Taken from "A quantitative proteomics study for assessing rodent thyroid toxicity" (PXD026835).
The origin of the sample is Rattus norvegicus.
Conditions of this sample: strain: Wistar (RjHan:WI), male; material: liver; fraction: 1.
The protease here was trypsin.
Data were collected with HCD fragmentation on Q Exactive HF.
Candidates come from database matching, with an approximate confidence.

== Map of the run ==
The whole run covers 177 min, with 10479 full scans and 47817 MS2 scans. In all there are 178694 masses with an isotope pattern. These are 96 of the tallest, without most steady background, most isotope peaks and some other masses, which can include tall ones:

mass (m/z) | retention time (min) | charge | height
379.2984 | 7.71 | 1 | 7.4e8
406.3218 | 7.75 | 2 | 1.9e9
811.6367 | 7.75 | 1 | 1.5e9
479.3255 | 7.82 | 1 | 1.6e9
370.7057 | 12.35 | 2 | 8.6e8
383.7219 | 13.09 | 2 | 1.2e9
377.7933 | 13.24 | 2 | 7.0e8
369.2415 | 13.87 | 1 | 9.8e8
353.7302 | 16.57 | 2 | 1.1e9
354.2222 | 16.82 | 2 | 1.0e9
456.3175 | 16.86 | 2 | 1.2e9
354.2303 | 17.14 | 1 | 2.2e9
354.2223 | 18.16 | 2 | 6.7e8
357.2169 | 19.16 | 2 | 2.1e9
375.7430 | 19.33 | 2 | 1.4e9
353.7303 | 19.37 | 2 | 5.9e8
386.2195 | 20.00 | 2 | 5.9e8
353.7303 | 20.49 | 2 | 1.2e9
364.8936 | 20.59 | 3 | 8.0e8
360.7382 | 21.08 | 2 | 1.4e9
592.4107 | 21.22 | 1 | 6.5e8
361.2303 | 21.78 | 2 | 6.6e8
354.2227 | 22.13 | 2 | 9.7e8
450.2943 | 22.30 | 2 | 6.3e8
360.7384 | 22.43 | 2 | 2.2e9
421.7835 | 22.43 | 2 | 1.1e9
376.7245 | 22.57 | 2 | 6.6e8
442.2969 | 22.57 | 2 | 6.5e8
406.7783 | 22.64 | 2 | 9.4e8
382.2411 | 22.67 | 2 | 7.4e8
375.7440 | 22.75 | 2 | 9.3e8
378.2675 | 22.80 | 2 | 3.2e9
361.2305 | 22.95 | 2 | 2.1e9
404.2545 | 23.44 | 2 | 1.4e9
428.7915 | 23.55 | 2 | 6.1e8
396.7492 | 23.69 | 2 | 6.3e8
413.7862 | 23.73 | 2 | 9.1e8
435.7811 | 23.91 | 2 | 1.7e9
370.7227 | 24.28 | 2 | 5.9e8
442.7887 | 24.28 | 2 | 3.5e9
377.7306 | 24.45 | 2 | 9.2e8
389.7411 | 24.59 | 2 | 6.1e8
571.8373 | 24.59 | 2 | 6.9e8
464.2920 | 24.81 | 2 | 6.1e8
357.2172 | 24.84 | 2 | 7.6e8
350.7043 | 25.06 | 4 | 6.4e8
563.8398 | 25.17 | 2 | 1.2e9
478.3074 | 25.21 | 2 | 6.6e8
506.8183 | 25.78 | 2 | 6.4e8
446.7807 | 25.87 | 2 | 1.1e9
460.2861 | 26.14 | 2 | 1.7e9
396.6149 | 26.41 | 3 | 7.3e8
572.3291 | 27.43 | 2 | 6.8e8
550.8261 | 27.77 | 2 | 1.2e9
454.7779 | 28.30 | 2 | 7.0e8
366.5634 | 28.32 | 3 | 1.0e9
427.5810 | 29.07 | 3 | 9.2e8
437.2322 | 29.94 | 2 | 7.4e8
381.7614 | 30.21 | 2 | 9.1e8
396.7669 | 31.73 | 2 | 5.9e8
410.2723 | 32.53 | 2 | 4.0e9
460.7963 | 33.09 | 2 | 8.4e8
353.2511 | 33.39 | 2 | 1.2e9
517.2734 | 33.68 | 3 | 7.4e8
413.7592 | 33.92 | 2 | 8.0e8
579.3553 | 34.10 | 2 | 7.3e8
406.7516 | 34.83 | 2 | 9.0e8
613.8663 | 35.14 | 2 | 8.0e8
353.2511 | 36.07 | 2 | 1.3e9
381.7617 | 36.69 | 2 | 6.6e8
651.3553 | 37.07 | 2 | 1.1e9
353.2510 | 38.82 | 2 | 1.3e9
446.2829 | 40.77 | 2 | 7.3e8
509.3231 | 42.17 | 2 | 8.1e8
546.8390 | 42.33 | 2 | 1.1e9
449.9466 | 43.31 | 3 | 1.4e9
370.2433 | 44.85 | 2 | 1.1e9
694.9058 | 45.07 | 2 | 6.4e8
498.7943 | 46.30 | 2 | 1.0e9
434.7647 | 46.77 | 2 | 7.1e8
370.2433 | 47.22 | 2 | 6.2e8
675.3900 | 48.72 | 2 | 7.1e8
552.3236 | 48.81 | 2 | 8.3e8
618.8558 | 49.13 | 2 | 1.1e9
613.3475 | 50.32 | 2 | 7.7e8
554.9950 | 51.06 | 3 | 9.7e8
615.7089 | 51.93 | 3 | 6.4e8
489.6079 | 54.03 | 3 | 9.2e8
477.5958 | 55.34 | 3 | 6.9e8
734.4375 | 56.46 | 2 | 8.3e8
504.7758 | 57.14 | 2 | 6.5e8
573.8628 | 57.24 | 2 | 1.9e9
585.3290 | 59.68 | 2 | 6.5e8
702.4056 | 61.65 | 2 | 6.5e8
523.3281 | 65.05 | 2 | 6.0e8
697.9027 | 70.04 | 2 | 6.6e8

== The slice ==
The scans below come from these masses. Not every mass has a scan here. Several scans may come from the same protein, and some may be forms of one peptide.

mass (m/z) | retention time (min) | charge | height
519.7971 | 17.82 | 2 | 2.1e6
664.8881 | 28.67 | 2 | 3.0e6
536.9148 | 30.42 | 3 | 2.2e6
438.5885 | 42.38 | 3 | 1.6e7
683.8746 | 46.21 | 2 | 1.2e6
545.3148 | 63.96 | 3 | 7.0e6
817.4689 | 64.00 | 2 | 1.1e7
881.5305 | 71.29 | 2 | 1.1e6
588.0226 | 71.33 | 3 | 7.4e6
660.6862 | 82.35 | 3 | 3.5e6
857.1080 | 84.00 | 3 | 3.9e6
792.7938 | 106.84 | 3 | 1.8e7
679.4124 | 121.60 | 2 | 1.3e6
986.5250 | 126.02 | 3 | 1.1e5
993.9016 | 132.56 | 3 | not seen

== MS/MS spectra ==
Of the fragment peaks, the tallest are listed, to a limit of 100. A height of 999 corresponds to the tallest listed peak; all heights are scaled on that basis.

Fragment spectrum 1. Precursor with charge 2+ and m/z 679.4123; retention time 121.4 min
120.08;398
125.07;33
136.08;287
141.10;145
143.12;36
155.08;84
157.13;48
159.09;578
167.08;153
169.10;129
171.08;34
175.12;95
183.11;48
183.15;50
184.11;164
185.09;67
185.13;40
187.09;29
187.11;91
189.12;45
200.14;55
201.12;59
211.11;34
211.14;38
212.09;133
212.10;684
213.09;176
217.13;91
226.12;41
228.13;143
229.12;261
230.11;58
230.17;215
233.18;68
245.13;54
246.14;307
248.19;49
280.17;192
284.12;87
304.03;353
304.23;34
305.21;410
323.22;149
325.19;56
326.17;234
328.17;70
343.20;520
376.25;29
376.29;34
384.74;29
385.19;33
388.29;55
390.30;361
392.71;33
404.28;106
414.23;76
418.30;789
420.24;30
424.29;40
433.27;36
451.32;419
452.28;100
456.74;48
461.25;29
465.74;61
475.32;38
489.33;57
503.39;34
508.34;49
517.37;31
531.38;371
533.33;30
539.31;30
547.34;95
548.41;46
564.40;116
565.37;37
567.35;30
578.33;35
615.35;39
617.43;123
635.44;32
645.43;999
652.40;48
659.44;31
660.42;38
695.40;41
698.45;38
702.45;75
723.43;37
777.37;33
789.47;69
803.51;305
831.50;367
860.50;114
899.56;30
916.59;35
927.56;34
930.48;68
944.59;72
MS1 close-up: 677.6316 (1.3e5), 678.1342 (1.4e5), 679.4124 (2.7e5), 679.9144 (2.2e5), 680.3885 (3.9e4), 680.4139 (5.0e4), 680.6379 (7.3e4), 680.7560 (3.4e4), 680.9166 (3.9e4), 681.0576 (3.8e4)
What each peak is:
- b3, 645.43
- b1, 418.30
- immonium W, 159.09
- y3, 343.20
- intact tag, 305.21
- b2, 531.38
- b4, 831.50
- a1, 390.30
- y2, 246.14
- a4, 803.51
- y2-NH3, 229.12
- y3-NH3, 326.17
- y2-H2O, 228.13
- a3, 617.43
- y4, 414.23
- b5, 944.59
- y3-H2O, 325.19
- a5, 916.59
- a2, 503.39
- b5-NH3, 927.56
Best candidate: (tmtpro)-ILNWIAPNL, probability 0.99

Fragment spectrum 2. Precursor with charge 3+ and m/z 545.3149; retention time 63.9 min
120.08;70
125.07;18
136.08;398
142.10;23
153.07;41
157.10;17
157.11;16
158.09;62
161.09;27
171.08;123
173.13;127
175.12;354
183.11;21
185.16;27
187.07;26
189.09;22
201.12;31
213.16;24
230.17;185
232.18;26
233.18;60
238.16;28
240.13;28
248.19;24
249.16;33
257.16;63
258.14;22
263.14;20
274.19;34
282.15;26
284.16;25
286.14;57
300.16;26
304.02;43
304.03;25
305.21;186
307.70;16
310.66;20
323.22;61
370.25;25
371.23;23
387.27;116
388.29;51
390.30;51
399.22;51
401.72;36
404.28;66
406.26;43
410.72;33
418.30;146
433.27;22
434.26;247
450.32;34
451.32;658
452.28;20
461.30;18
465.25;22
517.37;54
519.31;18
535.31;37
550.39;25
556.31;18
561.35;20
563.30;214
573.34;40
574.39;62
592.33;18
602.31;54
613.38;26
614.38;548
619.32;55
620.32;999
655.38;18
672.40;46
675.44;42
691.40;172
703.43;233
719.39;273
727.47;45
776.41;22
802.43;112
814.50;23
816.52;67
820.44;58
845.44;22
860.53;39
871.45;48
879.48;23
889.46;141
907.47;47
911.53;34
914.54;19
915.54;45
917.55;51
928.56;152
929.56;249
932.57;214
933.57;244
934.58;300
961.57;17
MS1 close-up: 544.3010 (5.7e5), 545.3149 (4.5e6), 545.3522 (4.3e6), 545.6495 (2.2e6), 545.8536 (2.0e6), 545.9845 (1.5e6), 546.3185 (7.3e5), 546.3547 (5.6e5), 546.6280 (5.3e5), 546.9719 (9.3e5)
What each peak is:
- b3, 620.32
- y1, 451.32
- y2, 614.38
- immonium Y, 136.08
- b4, 719.39
- b1, 434.26
- b2, 563.30
- intact tag, 305.21
- a4, 691.40
- b6-H2O, 889.46
- internal VT-CO, 173.13
- internal TS-H2O, 171.08
- b5-H2O, 802.43
- b5, 820.44
- internal EGV, 286.14
- b3-H2O, 602.31
- b6, 907.47
- y3, 727.47
- y5, 915.54
- a1, 406.26
- a2, 535.31
- internal VT, 201.12
- internal GVT-H2O, 240.13
- internal TS-CO, 161.09
- internal EG, 187.07
- y4, 814.50
- a6, 879.48
- internal GVT, 258.14
- internal TS, 189.09
- internal VT-H2O, 183.11
- a3, 592.33
- internal GV, 157.10
- y2^2, 307.70
Best candidate: (tmtpro)-EEGVTSLYK(tmtpro), probability 0.99

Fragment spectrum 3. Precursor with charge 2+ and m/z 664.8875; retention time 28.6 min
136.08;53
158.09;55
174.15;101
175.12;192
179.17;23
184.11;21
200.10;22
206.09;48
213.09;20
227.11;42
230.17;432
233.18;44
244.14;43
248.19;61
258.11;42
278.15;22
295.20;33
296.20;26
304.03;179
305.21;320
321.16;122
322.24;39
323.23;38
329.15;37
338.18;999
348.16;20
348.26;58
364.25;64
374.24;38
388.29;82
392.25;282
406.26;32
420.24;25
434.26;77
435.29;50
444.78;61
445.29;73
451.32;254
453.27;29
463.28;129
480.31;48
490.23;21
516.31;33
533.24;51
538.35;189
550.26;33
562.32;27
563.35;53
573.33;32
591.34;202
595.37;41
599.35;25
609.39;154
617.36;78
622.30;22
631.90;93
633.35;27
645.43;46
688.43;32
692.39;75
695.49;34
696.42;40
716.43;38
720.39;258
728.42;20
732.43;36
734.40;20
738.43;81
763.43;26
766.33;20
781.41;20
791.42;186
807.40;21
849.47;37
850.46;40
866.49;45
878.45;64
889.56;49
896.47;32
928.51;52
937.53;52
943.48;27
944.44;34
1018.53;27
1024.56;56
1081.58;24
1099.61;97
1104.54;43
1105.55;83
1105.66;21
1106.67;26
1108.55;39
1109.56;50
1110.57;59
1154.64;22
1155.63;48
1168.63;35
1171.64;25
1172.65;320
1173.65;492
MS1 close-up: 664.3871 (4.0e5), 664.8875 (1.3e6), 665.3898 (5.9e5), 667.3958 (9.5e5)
What each peak is:
- intact tag, 305.21
- y1, 451.32
- y2, 538.35
- b5, 791.42
- b1, 434.26
- b6, 878.45
- y3, 595.37
- y4, 696.42
- a6, 850.46
- a1, 406.26
- b3, 633.35
- b2, 562.32
- a5, 763.43
- b4, 734.40
Best candidate: (tmtpro)-EQATGSK(tmtpro), probability 0.90

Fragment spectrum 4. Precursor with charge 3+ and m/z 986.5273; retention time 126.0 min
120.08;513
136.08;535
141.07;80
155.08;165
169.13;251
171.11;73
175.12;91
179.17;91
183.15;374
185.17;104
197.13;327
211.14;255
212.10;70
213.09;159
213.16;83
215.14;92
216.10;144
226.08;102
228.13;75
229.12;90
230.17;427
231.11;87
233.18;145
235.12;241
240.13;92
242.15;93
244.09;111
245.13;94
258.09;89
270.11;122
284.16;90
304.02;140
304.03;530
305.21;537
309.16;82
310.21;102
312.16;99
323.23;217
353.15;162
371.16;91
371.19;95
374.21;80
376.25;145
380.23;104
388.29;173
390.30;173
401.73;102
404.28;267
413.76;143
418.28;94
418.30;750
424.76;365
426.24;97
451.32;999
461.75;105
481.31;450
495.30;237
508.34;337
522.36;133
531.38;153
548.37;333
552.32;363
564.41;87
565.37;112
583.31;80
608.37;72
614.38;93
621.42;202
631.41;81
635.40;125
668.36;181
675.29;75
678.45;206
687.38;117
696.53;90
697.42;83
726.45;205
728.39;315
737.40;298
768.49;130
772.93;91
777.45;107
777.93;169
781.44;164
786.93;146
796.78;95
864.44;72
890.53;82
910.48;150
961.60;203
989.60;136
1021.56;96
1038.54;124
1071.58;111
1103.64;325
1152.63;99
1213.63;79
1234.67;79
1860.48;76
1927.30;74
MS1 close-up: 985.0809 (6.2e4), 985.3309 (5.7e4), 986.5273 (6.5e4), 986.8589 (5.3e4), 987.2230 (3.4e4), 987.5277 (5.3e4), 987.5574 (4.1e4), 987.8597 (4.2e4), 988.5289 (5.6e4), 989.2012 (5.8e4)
What each peak is:
- y1, 451.32
- intact tag, 305.21
- immonium Y, 136.08
- immonium F, 120.08
- y2, 508.34
- y3, 621.42
- b3, 668.36
- b4, 781.44
- b5, 910.48
- b1, 376.25
- y4, 768.49
- b6, 1038.54
Best candidate: (tmtpro)-AEYLEQLPGMM(ox)ELFSQFLGK(tmtpro) with an M+2 precursor, probability 0.45; alternatively (tmtpro)-AEYLEQLPGM(ox)MELFSQFLGK(tmtpro) with an M+2 precursor, probability 0.40

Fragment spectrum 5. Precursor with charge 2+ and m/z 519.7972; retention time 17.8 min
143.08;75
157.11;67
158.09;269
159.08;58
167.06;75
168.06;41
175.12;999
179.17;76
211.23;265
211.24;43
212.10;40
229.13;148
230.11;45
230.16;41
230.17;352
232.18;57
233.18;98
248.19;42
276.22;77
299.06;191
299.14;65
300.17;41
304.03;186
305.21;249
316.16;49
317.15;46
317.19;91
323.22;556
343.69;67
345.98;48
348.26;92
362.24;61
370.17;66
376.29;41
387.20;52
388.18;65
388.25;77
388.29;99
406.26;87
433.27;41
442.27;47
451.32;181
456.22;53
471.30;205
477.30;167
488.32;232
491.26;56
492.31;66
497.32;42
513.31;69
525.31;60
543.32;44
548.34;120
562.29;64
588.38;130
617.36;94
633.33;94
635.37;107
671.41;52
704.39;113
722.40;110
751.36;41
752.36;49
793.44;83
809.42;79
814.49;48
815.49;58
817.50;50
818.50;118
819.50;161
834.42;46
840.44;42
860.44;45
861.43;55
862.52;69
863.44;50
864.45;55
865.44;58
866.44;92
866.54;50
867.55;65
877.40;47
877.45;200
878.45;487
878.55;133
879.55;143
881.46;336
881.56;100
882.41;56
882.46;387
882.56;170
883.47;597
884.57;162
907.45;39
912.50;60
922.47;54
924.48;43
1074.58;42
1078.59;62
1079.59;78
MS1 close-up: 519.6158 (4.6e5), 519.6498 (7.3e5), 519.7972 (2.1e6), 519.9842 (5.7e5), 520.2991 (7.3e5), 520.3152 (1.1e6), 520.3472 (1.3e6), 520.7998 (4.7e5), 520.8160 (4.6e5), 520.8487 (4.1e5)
What each peak is:
- y1, 175.12
- y1-NH3, 158.09
- intact tag, 305.21
- b2, 477.30
- y2-NH3, 229.13
- b3, 548.34
- b5-H2O, 704.39
- b5, 722.40
- b4, 635.37
- y7, 633.33
- b4-H2O, 617.36
- y3, 317.19
- b1, 406.26
- b6, 793.44
- y1-H2O, 157.11
- y6, 562.29
- y5, 491.26
- y4-NH3, 387.20
- internal AASS, 317.15
- internal AAS, 230.11
- y3-NH3, 300.17
- internal AAS-H2O, 212.10
Best candidate: (tmtpro)-TAASSAAR, probability 0.99

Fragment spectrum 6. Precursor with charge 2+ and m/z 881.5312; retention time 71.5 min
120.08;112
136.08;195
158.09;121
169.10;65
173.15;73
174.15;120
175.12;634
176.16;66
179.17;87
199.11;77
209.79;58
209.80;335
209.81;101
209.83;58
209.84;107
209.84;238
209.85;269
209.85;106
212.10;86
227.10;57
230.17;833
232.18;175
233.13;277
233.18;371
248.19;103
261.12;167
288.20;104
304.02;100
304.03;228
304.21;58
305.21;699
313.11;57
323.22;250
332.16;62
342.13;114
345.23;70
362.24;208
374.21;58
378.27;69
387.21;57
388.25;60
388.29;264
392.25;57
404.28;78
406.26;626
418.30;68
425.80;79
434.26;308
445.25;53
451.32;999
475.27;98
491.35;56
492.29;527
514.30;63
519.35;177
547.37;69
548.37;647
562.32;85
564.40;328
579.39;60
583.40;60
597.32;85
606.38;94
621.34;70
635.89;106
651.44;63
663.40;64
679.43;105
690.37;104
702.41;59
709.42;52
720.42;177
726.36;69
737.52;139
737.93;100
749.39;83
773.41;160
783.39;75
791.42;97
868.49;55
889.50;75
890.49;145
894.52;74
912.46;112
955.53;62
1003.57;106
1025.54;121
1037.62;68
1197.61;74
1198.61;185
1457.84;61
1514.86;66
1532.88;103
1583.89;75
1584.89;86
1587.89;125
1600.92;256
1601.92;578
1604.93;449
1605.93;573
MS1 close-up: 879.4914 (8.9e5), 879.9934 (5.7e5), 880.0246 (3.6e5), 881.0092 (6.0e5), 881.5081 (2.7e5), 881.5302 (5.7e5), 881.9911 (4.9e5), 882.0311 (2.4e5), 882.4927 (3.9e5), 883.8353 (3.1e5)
What each peak is:
- intact tag, 305.21
- y1, 175.12
- y4, 492.29
- immonium Y, 136.08
- b1, 737.52
- y8, 1025.54
- y1-NH3, 158.09
- y7, 912.46
- immonium F, 120.08
- b5^2, 635.89
- y2, 288.20
- b7^2, 737.93
- y4-NH3, 475.27
- y6, 749.39
- y3, 345.23
- y5, 621.34
- b6^2, 709.42
Best candidate: (tmtpro)-K(tmtpro)LYQEFGIR, probability 0.99

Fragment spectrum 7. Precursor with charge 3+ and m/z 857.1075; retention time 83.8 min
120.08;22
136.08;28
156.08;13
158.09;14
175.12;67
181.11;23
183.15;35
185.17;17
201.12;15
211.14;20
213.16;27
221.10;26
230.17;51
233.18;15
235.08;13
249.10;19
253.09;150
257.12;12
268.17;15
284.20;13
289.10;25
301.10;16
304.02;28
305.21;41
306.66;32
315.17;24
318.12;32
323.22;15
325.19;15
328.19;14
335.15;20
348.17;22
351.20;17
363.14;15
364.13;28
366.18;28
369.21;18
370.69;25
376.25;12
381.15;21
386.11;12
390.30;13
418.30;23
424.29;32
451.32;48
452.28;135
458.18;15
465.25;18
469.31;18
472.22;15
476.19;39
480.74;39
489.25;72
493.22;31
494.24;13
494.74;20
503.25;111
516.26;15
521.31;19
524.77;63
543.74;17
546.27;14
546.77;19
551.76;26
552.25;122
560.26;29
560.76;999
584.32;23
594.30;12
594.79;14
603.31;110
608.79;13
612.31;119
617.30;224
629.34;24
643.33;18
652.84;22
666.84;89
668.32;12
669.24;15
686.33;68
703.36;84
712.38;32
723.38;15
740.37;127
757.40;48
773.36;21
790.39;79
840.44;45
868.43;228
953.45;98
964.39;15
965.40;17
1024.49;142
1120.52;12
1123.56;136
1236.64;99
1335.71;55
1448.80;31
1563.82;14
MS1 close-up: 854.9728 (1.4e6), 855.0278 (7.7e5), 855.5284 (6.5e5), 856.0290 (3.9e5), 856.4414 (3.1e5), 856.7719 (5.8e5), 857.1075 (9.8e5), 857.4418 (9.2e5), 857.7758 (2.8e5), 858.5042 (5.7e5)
What each peak is:
- b6^2, 560.76
- b4, 868.43
- b7^2, 617.30
- internal HD, 253.09
- y9, 1024.49
- y10, 1123.56
- b1, 452.28
- b3, 740.37
- b6-NH3^2, 552.25
- b2, 612.31
- b5^2, 503.25
- y11, 1236.64
- y8, 953.45
- b8^2, 666.84
- y6, 703.36
- y7, 790.39
- y6-NH3, 686.33
- y1, 175.12
- y12, 1335.71
- a4, 840.44
- intact tag, 305.21
- y4-NH3, 476.19
- internal PL-CO, 183.15
- a3, 712.38
- y2-NH3, 318.12
- a1, 424.29
- y13, 1448.80
- y4, 493.22
- immonium Y, 136.08
- internal HDI, 366.18
- internal IV, 213.16
- b6-H2O^2, 551.76
- internal C(cam)Q, 289.10
- a2, 584.32
- immonium F, 120.08
- y7-NH3, 773.36
- internal QHD, 381.15
- internal PL, 211.14
- b5-NH3^2, 494.74
- y2, 335.15
- internal HDIV, 465.25
- internal PLGT, 369.21
- internal IV-CO, 185.17
- b9^2, 723.38
- internal PLG, 268.17
- y1-NH3, 158.09
- y14, 1563.82
- internal DIV, 328.19
- b7-NH3^2, 608.79
- b5-H2O^2, 494.24
- internal IVA, 284.20
- b2-H2O, 594.30
- internal QQ, 257.12
- b6, 1120.52
Best candidate: (tmtpro)-FC(cam)QQHDIVIVAYSPLGTC(cam)R with an M+1 precursor, probability 0.99

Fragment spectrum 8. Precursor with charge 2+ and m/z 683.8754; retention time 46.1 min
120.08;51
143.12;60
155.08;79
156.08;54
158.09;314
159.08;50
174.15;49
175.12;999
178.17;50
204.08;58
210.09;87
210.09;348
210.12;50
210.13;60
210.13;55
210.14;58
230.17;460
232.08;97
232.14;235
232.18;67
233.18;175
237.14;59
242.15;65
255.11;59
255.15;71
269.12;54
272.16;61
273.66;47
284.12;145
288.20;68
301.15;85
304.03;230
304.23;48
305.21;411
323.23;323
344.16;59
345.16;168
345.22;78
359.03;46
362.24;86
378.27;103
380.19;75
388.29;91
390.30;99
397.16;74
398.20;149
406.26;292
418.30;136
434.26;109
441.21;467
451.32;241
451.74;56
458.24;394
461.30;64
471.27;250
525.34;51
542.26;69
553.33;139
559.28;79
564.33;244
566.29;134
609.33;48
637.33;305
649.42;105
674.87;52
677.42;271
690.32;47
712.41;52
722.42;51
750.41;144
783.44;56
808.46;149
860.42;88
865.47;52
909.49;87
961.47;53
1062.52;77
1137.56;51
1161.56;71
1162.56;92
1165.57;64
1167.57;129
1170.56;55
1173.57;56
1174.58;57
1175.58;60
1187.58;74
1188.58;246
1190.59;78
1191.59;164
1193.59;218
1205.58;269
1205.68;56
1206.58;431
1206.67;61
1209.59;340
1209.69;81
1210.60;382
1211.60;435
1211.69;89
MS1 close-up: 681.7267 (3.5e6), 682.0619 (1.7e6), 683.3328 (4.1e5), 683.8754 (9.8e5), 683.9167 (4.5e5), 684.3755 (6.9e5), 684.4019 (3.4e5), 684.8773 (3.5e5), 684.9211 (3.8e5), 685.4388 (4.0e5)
What each peak is:
- y1, 175.12
- y4-NH3, 441.21
- intact tag, 305.21
- y4, 458.24
- y1-NH3, 158.09
- b1, 406.26
- b4, 677.42
- b3, 564.33
- b5, 808.46
- internal PGE, 284.12
- a4, 649.42
- a1, 378.27
- y8, 860.42
- b6, 909.49
- y5, 559.28
- y5-NH3, 542.26
- internal TGI, 272.16
- y3-NH3, 344.16
- y9, 961.47
- precursor-H2O^2, 674.87
- y6, 690.32
Best candidate: (tmtpro)-TTGIMTPGER, probability 0.90

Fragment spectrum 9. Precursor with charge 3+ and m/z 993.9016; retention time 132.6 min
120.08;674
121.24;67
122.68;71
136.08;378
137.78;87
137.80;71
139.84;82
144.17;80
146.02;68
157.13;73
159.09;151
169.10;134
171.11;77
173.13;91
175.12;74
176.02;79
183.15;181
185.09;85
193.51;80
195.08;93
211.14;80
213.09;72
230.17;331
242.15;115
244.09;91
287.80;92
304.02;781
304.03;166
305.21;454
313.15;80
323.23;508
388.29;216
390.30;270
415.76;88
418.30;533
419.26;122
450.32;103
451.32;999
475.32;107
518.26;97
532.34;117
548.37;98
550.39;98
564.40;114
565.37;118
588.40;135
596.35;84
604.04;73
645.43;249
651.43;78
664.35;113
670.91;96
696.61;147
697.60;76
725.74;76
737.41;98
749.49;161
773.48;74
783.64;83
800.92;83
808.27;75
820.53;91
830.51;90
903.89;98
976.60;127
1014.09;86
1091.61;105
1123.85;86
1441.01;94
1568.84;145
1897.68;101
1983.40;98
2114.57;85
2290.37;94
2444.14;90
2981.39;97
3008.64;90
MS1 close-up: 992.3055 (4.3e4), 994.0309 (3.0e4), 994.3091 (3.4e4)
What each peak is:
- y1, 451.32
- immonium F, 120.08
- intact tag, 305.21
- b3, 645.43
- y6, 976.60
- b1, 419.26
- b2, 532.34
- internal LAG, 242.15
- b9, 1091.61
- y2, 550.39
- b6, 830.51
- y3, 651.43
- b5, 773.48
Best candidate: (tmtpro)-NLLAGGFGGVC(cam)LVFVGHPLDTVK(tmtpro) with an M+1 precursor, probability 0.90

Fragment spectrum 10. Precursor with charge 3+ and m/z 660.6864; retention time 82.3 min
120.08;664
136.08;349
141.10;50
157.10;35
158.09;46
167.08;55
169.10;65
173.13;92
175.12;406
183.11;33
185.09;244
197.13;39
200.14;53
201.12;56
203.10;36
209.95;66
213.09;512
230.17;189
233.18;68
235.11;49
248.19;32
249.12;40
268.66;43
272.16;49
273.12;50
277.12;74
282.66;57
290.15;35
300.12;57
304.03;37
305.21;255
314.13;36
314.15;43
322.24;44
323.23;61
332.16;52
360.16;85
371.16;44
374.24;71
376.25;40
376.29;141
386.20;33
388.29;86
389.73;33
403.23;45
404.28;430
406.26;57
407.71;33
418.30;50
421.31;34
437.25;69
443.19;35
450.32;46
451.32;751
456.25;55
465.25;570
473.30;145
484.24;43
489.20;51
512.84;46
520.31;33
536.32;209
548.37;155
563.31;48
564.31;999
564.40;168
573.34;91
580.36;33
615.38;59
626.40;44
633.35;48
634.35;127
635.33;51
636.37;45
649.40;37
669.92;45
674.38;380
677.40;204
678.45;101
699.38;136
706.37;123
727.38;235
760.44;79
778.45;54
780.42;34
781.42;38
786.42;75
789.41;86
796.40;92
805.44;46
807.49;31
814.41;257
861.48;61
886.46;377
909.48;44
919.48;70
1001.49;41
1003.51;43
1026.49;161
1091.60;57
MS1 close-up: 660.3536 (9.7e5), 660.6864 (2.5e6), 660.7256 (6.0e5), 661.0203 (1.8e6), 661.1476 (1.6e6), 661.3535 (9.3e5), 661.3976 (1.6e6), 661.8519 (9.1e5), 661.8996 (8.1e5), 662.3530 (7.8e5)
What each peak is:
- b2, 564.31
- y1, 451.32
- immonium F, 120.08
- b1, 404.28
- immonium Y, 136.08
- b4, 814.41
- intact tag, 305.21
- b3, 727.38
- a2, 536.32
- y2, 564.40
- b6, 1026.49
- a1, 376.29
- a3, 699.38
- y3, 678.45
- b4-H2O, 796.40
- internal PDF, 360.16
- a4, 786.42
- internal SPD, 300.12
- internal PDFE, 489.20
- y4, 807.49
Best candidate: (tmtpro)-VC(cam)YSPDFENLK(tmtpro), probability 0.99
Further peaks fit a co-eluting peptide: (tmtpro)-C(cam)VLTTVDPDTGIIDR/3 at m/z 660.35, with y1 175.12, y2 290.15, y3 403.23, y5 573.34, y6 674.38, b3 677.40, b4 778.45, y7 789.41, y8 886.46, y9 1001.49

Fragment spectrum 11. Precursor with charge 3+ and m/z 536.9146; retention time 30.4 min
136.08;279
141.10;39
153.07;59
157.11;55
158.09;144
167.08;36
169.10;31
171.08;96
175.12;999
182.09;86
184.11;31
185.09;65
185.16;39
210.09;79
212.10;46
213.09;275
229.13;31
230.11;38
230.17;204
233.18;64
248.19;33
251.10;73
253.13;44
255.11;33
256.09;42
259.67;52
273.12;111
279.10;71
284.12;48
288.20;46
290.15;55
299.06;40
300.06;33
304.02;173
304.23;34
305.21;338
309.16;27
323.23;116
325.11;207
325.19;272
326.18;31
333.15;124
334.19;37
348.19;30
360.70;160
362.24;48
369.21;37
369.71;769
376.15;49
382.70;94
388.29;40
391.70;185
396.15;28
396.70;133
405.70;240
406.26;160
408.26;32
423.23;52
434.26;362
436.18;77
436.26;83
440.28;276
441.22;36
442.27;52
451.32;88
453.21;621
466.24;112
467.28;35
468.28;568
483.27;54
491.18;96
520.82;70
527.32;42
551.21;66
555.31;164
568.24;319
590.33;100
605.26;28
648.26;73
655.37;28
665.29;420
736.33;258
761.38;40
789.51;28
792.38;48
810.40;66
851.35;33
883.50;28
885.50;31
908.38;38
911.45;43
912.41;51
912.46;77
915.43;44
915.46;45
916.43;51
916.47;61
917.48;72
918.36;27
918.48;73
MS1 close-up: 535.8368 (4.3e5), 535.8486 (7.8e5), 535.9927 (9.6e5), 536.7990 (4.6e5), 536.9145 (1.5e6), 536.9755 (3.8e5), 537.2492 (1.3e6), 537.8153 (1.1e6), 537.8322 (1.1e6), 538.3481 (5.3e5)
What each peak is:
- y1, 175.12
- y3, 453.21
- b1, 468.28
- y5, 665.29
- intact tag, 305.21
- y4, 568.24
- immonium Y, 136.08
- a1, 440.28
- y6, 736.33
- y1-NH3, 158.09
- y5^2, 333.15
- y2-NH3, 273.12
- internal PDYD, 491.18
- y3-NH3, 436.18
- y5-NH3, 648.26
- y4-NH3, 551.21
- y1-H2O, 157.11
- y2, 290.15
- internal PDY, 376.15
- internal DAP, 284.12
- y8, 908.38
- y7, 851.35
Best candidate: (tmtpro)-YTMGDAPDYDR with an M+1 precursor, probability 0.90

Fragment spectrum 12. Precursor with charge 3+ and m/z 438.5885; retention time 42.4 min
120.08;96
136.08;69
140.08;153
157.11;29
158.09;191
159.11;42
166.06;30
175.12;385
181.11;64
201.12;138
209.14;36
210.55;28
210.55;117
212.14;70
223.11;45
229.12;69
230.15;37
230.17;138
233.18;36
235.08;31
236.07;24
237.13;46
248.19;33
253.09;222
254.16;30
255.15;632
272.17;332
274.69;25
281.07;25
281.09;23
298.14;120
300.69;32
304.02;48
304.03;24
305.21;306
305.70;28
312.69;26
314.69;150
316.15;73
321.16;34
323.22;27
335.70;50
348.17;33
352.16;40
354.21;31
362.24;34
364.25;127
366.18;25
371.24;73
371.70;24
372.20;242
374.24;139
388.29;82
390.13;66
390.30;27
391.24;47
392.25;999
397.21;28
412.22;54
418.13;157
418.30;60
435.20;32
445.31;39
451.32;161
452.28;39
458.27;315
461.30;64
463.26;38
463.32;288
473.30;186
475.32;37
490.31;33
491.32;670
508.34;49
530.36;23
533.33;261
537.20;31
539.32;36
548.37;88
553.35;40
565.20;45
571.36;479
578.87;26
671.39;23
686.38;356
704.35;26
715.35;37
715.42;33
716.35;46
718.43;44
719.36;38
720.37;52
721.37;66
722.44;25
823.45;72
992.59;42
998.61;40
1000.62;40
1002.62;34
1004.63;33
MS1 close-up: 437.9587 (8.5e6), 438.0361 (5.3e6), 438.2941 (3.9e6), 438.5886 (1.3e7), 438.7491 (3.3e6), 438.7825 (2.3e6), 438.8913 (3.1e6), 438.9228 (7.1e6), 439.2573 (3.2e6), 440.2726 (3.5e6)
What each peak is:
- b1, 392.25
- b2, 491.32
- y2-NH3, 255.15
- y5, 571.36
- y1, 175.12
- y6, 686.38
- y2, 272.17
- y4, 458.27
- intact tag, 305.21
- a2, 463.32
- b4^2, 372.20
- internal HD, 253.09
- y1-NH3, 158.09
- b2-H2O, 473.30
- b3^2, 314.69
- internal LS, 201.12
- a1, 364.25
- internal DLS-H2O, 298.14
- internal DLS, 316.15
- y3, 371.24
- y7, 823.45
- internal DL, 229.12
- y7^2, 412.22
- internal VH, 237.13
- internal VHD, 352.16
- y5-H2O, 553.35
- b6-H2O^2, 463.26
- internal VH-CO, 209.14
- y3-NH3, 354.21
- y2-H2O, 254.16
- y1-H2O, 157.11
- internal HDL, 366.18
Best candidate: (tmtpro)-SVHDLSVPR, probability 0.99

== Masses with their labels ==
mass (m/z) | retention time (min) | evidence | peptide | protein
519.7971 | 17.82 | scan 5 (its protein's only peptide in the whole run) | (tmtpro)-TAASSAAR | Scamp2 (rests on one peptide)
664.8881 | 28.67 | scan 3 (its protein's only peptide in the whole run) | (tmtpro)-EQATGSK(tmtpro) | Mcl1 (rests on one peptide)
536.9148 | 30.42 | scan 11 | (tmtpro)-YTMGDAPDYDR with an M+1 precursor | Gstm4
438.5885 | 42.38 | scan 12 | (tmtpro)-SVHDLSVPR | Slc25a20
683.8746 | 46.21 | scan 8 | (tmtpro)-TTGIMTPGER | Slc25a20
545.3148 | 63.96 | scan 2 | (tmtpro)-EEGVTSLYK(tmtpro) | Slc25a20
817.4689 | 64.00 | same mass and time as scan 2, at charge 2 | (tmtpro)-EEGVTSLYK(tmtpro) | Slc25a20
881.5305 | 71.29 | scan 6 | (tmtpro)-K(tmtpro)LYQEFGIR | Slc25a20
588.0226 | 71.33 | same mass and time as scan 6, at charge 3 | (tmtpro)-K(tmtpro)LYQEFGIR | Slc25a20
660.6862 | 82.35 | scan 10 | (tmtpro)-VC(cam)YSPDFENLK(tmtpro) | Gstm4
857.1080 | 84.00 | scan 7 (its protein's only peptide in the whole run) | (tmtpro)-FC(cam)QQHDIVIVAYSPLGTC(cam)R with an M+1 precursor | Akr1d1 (rests on one peptide)
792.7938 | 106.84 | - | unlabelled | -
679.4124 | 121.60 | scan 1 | (tmtpro)-ILNWIAPNL | Slc25a20
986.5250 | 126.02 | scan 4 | (tmtpro)-AEYLEQLPGMM(ox)ELFSQFLGK(tmtpro) with an M+2 precursor (site uncertain) | Gstm4
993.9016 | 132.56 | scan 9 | (tmtpro)-NLLAGGFGGVC(cam)LVFVGHPLDTVK(tmtpro) with an M+1 precursor | Slc25a20

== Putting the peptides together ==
- Scans 1, 2, 6, 8, 9 and 12: 6 peptides of Mitochondrial carnitine/acylcarnitine carrier protein (Slc25a20, P97521). These scans cover residues 13-35, 124-133, 158-166, 203-211, 259-267 and 293-301 of its 301 residues.
- Scans 4, 10 and 11: 3 peptides of Glutathione S-transferase Mu 4 (Gstm4, Q5BK56). These scans cover residues 33-43 and 114-144 of its 218 residues.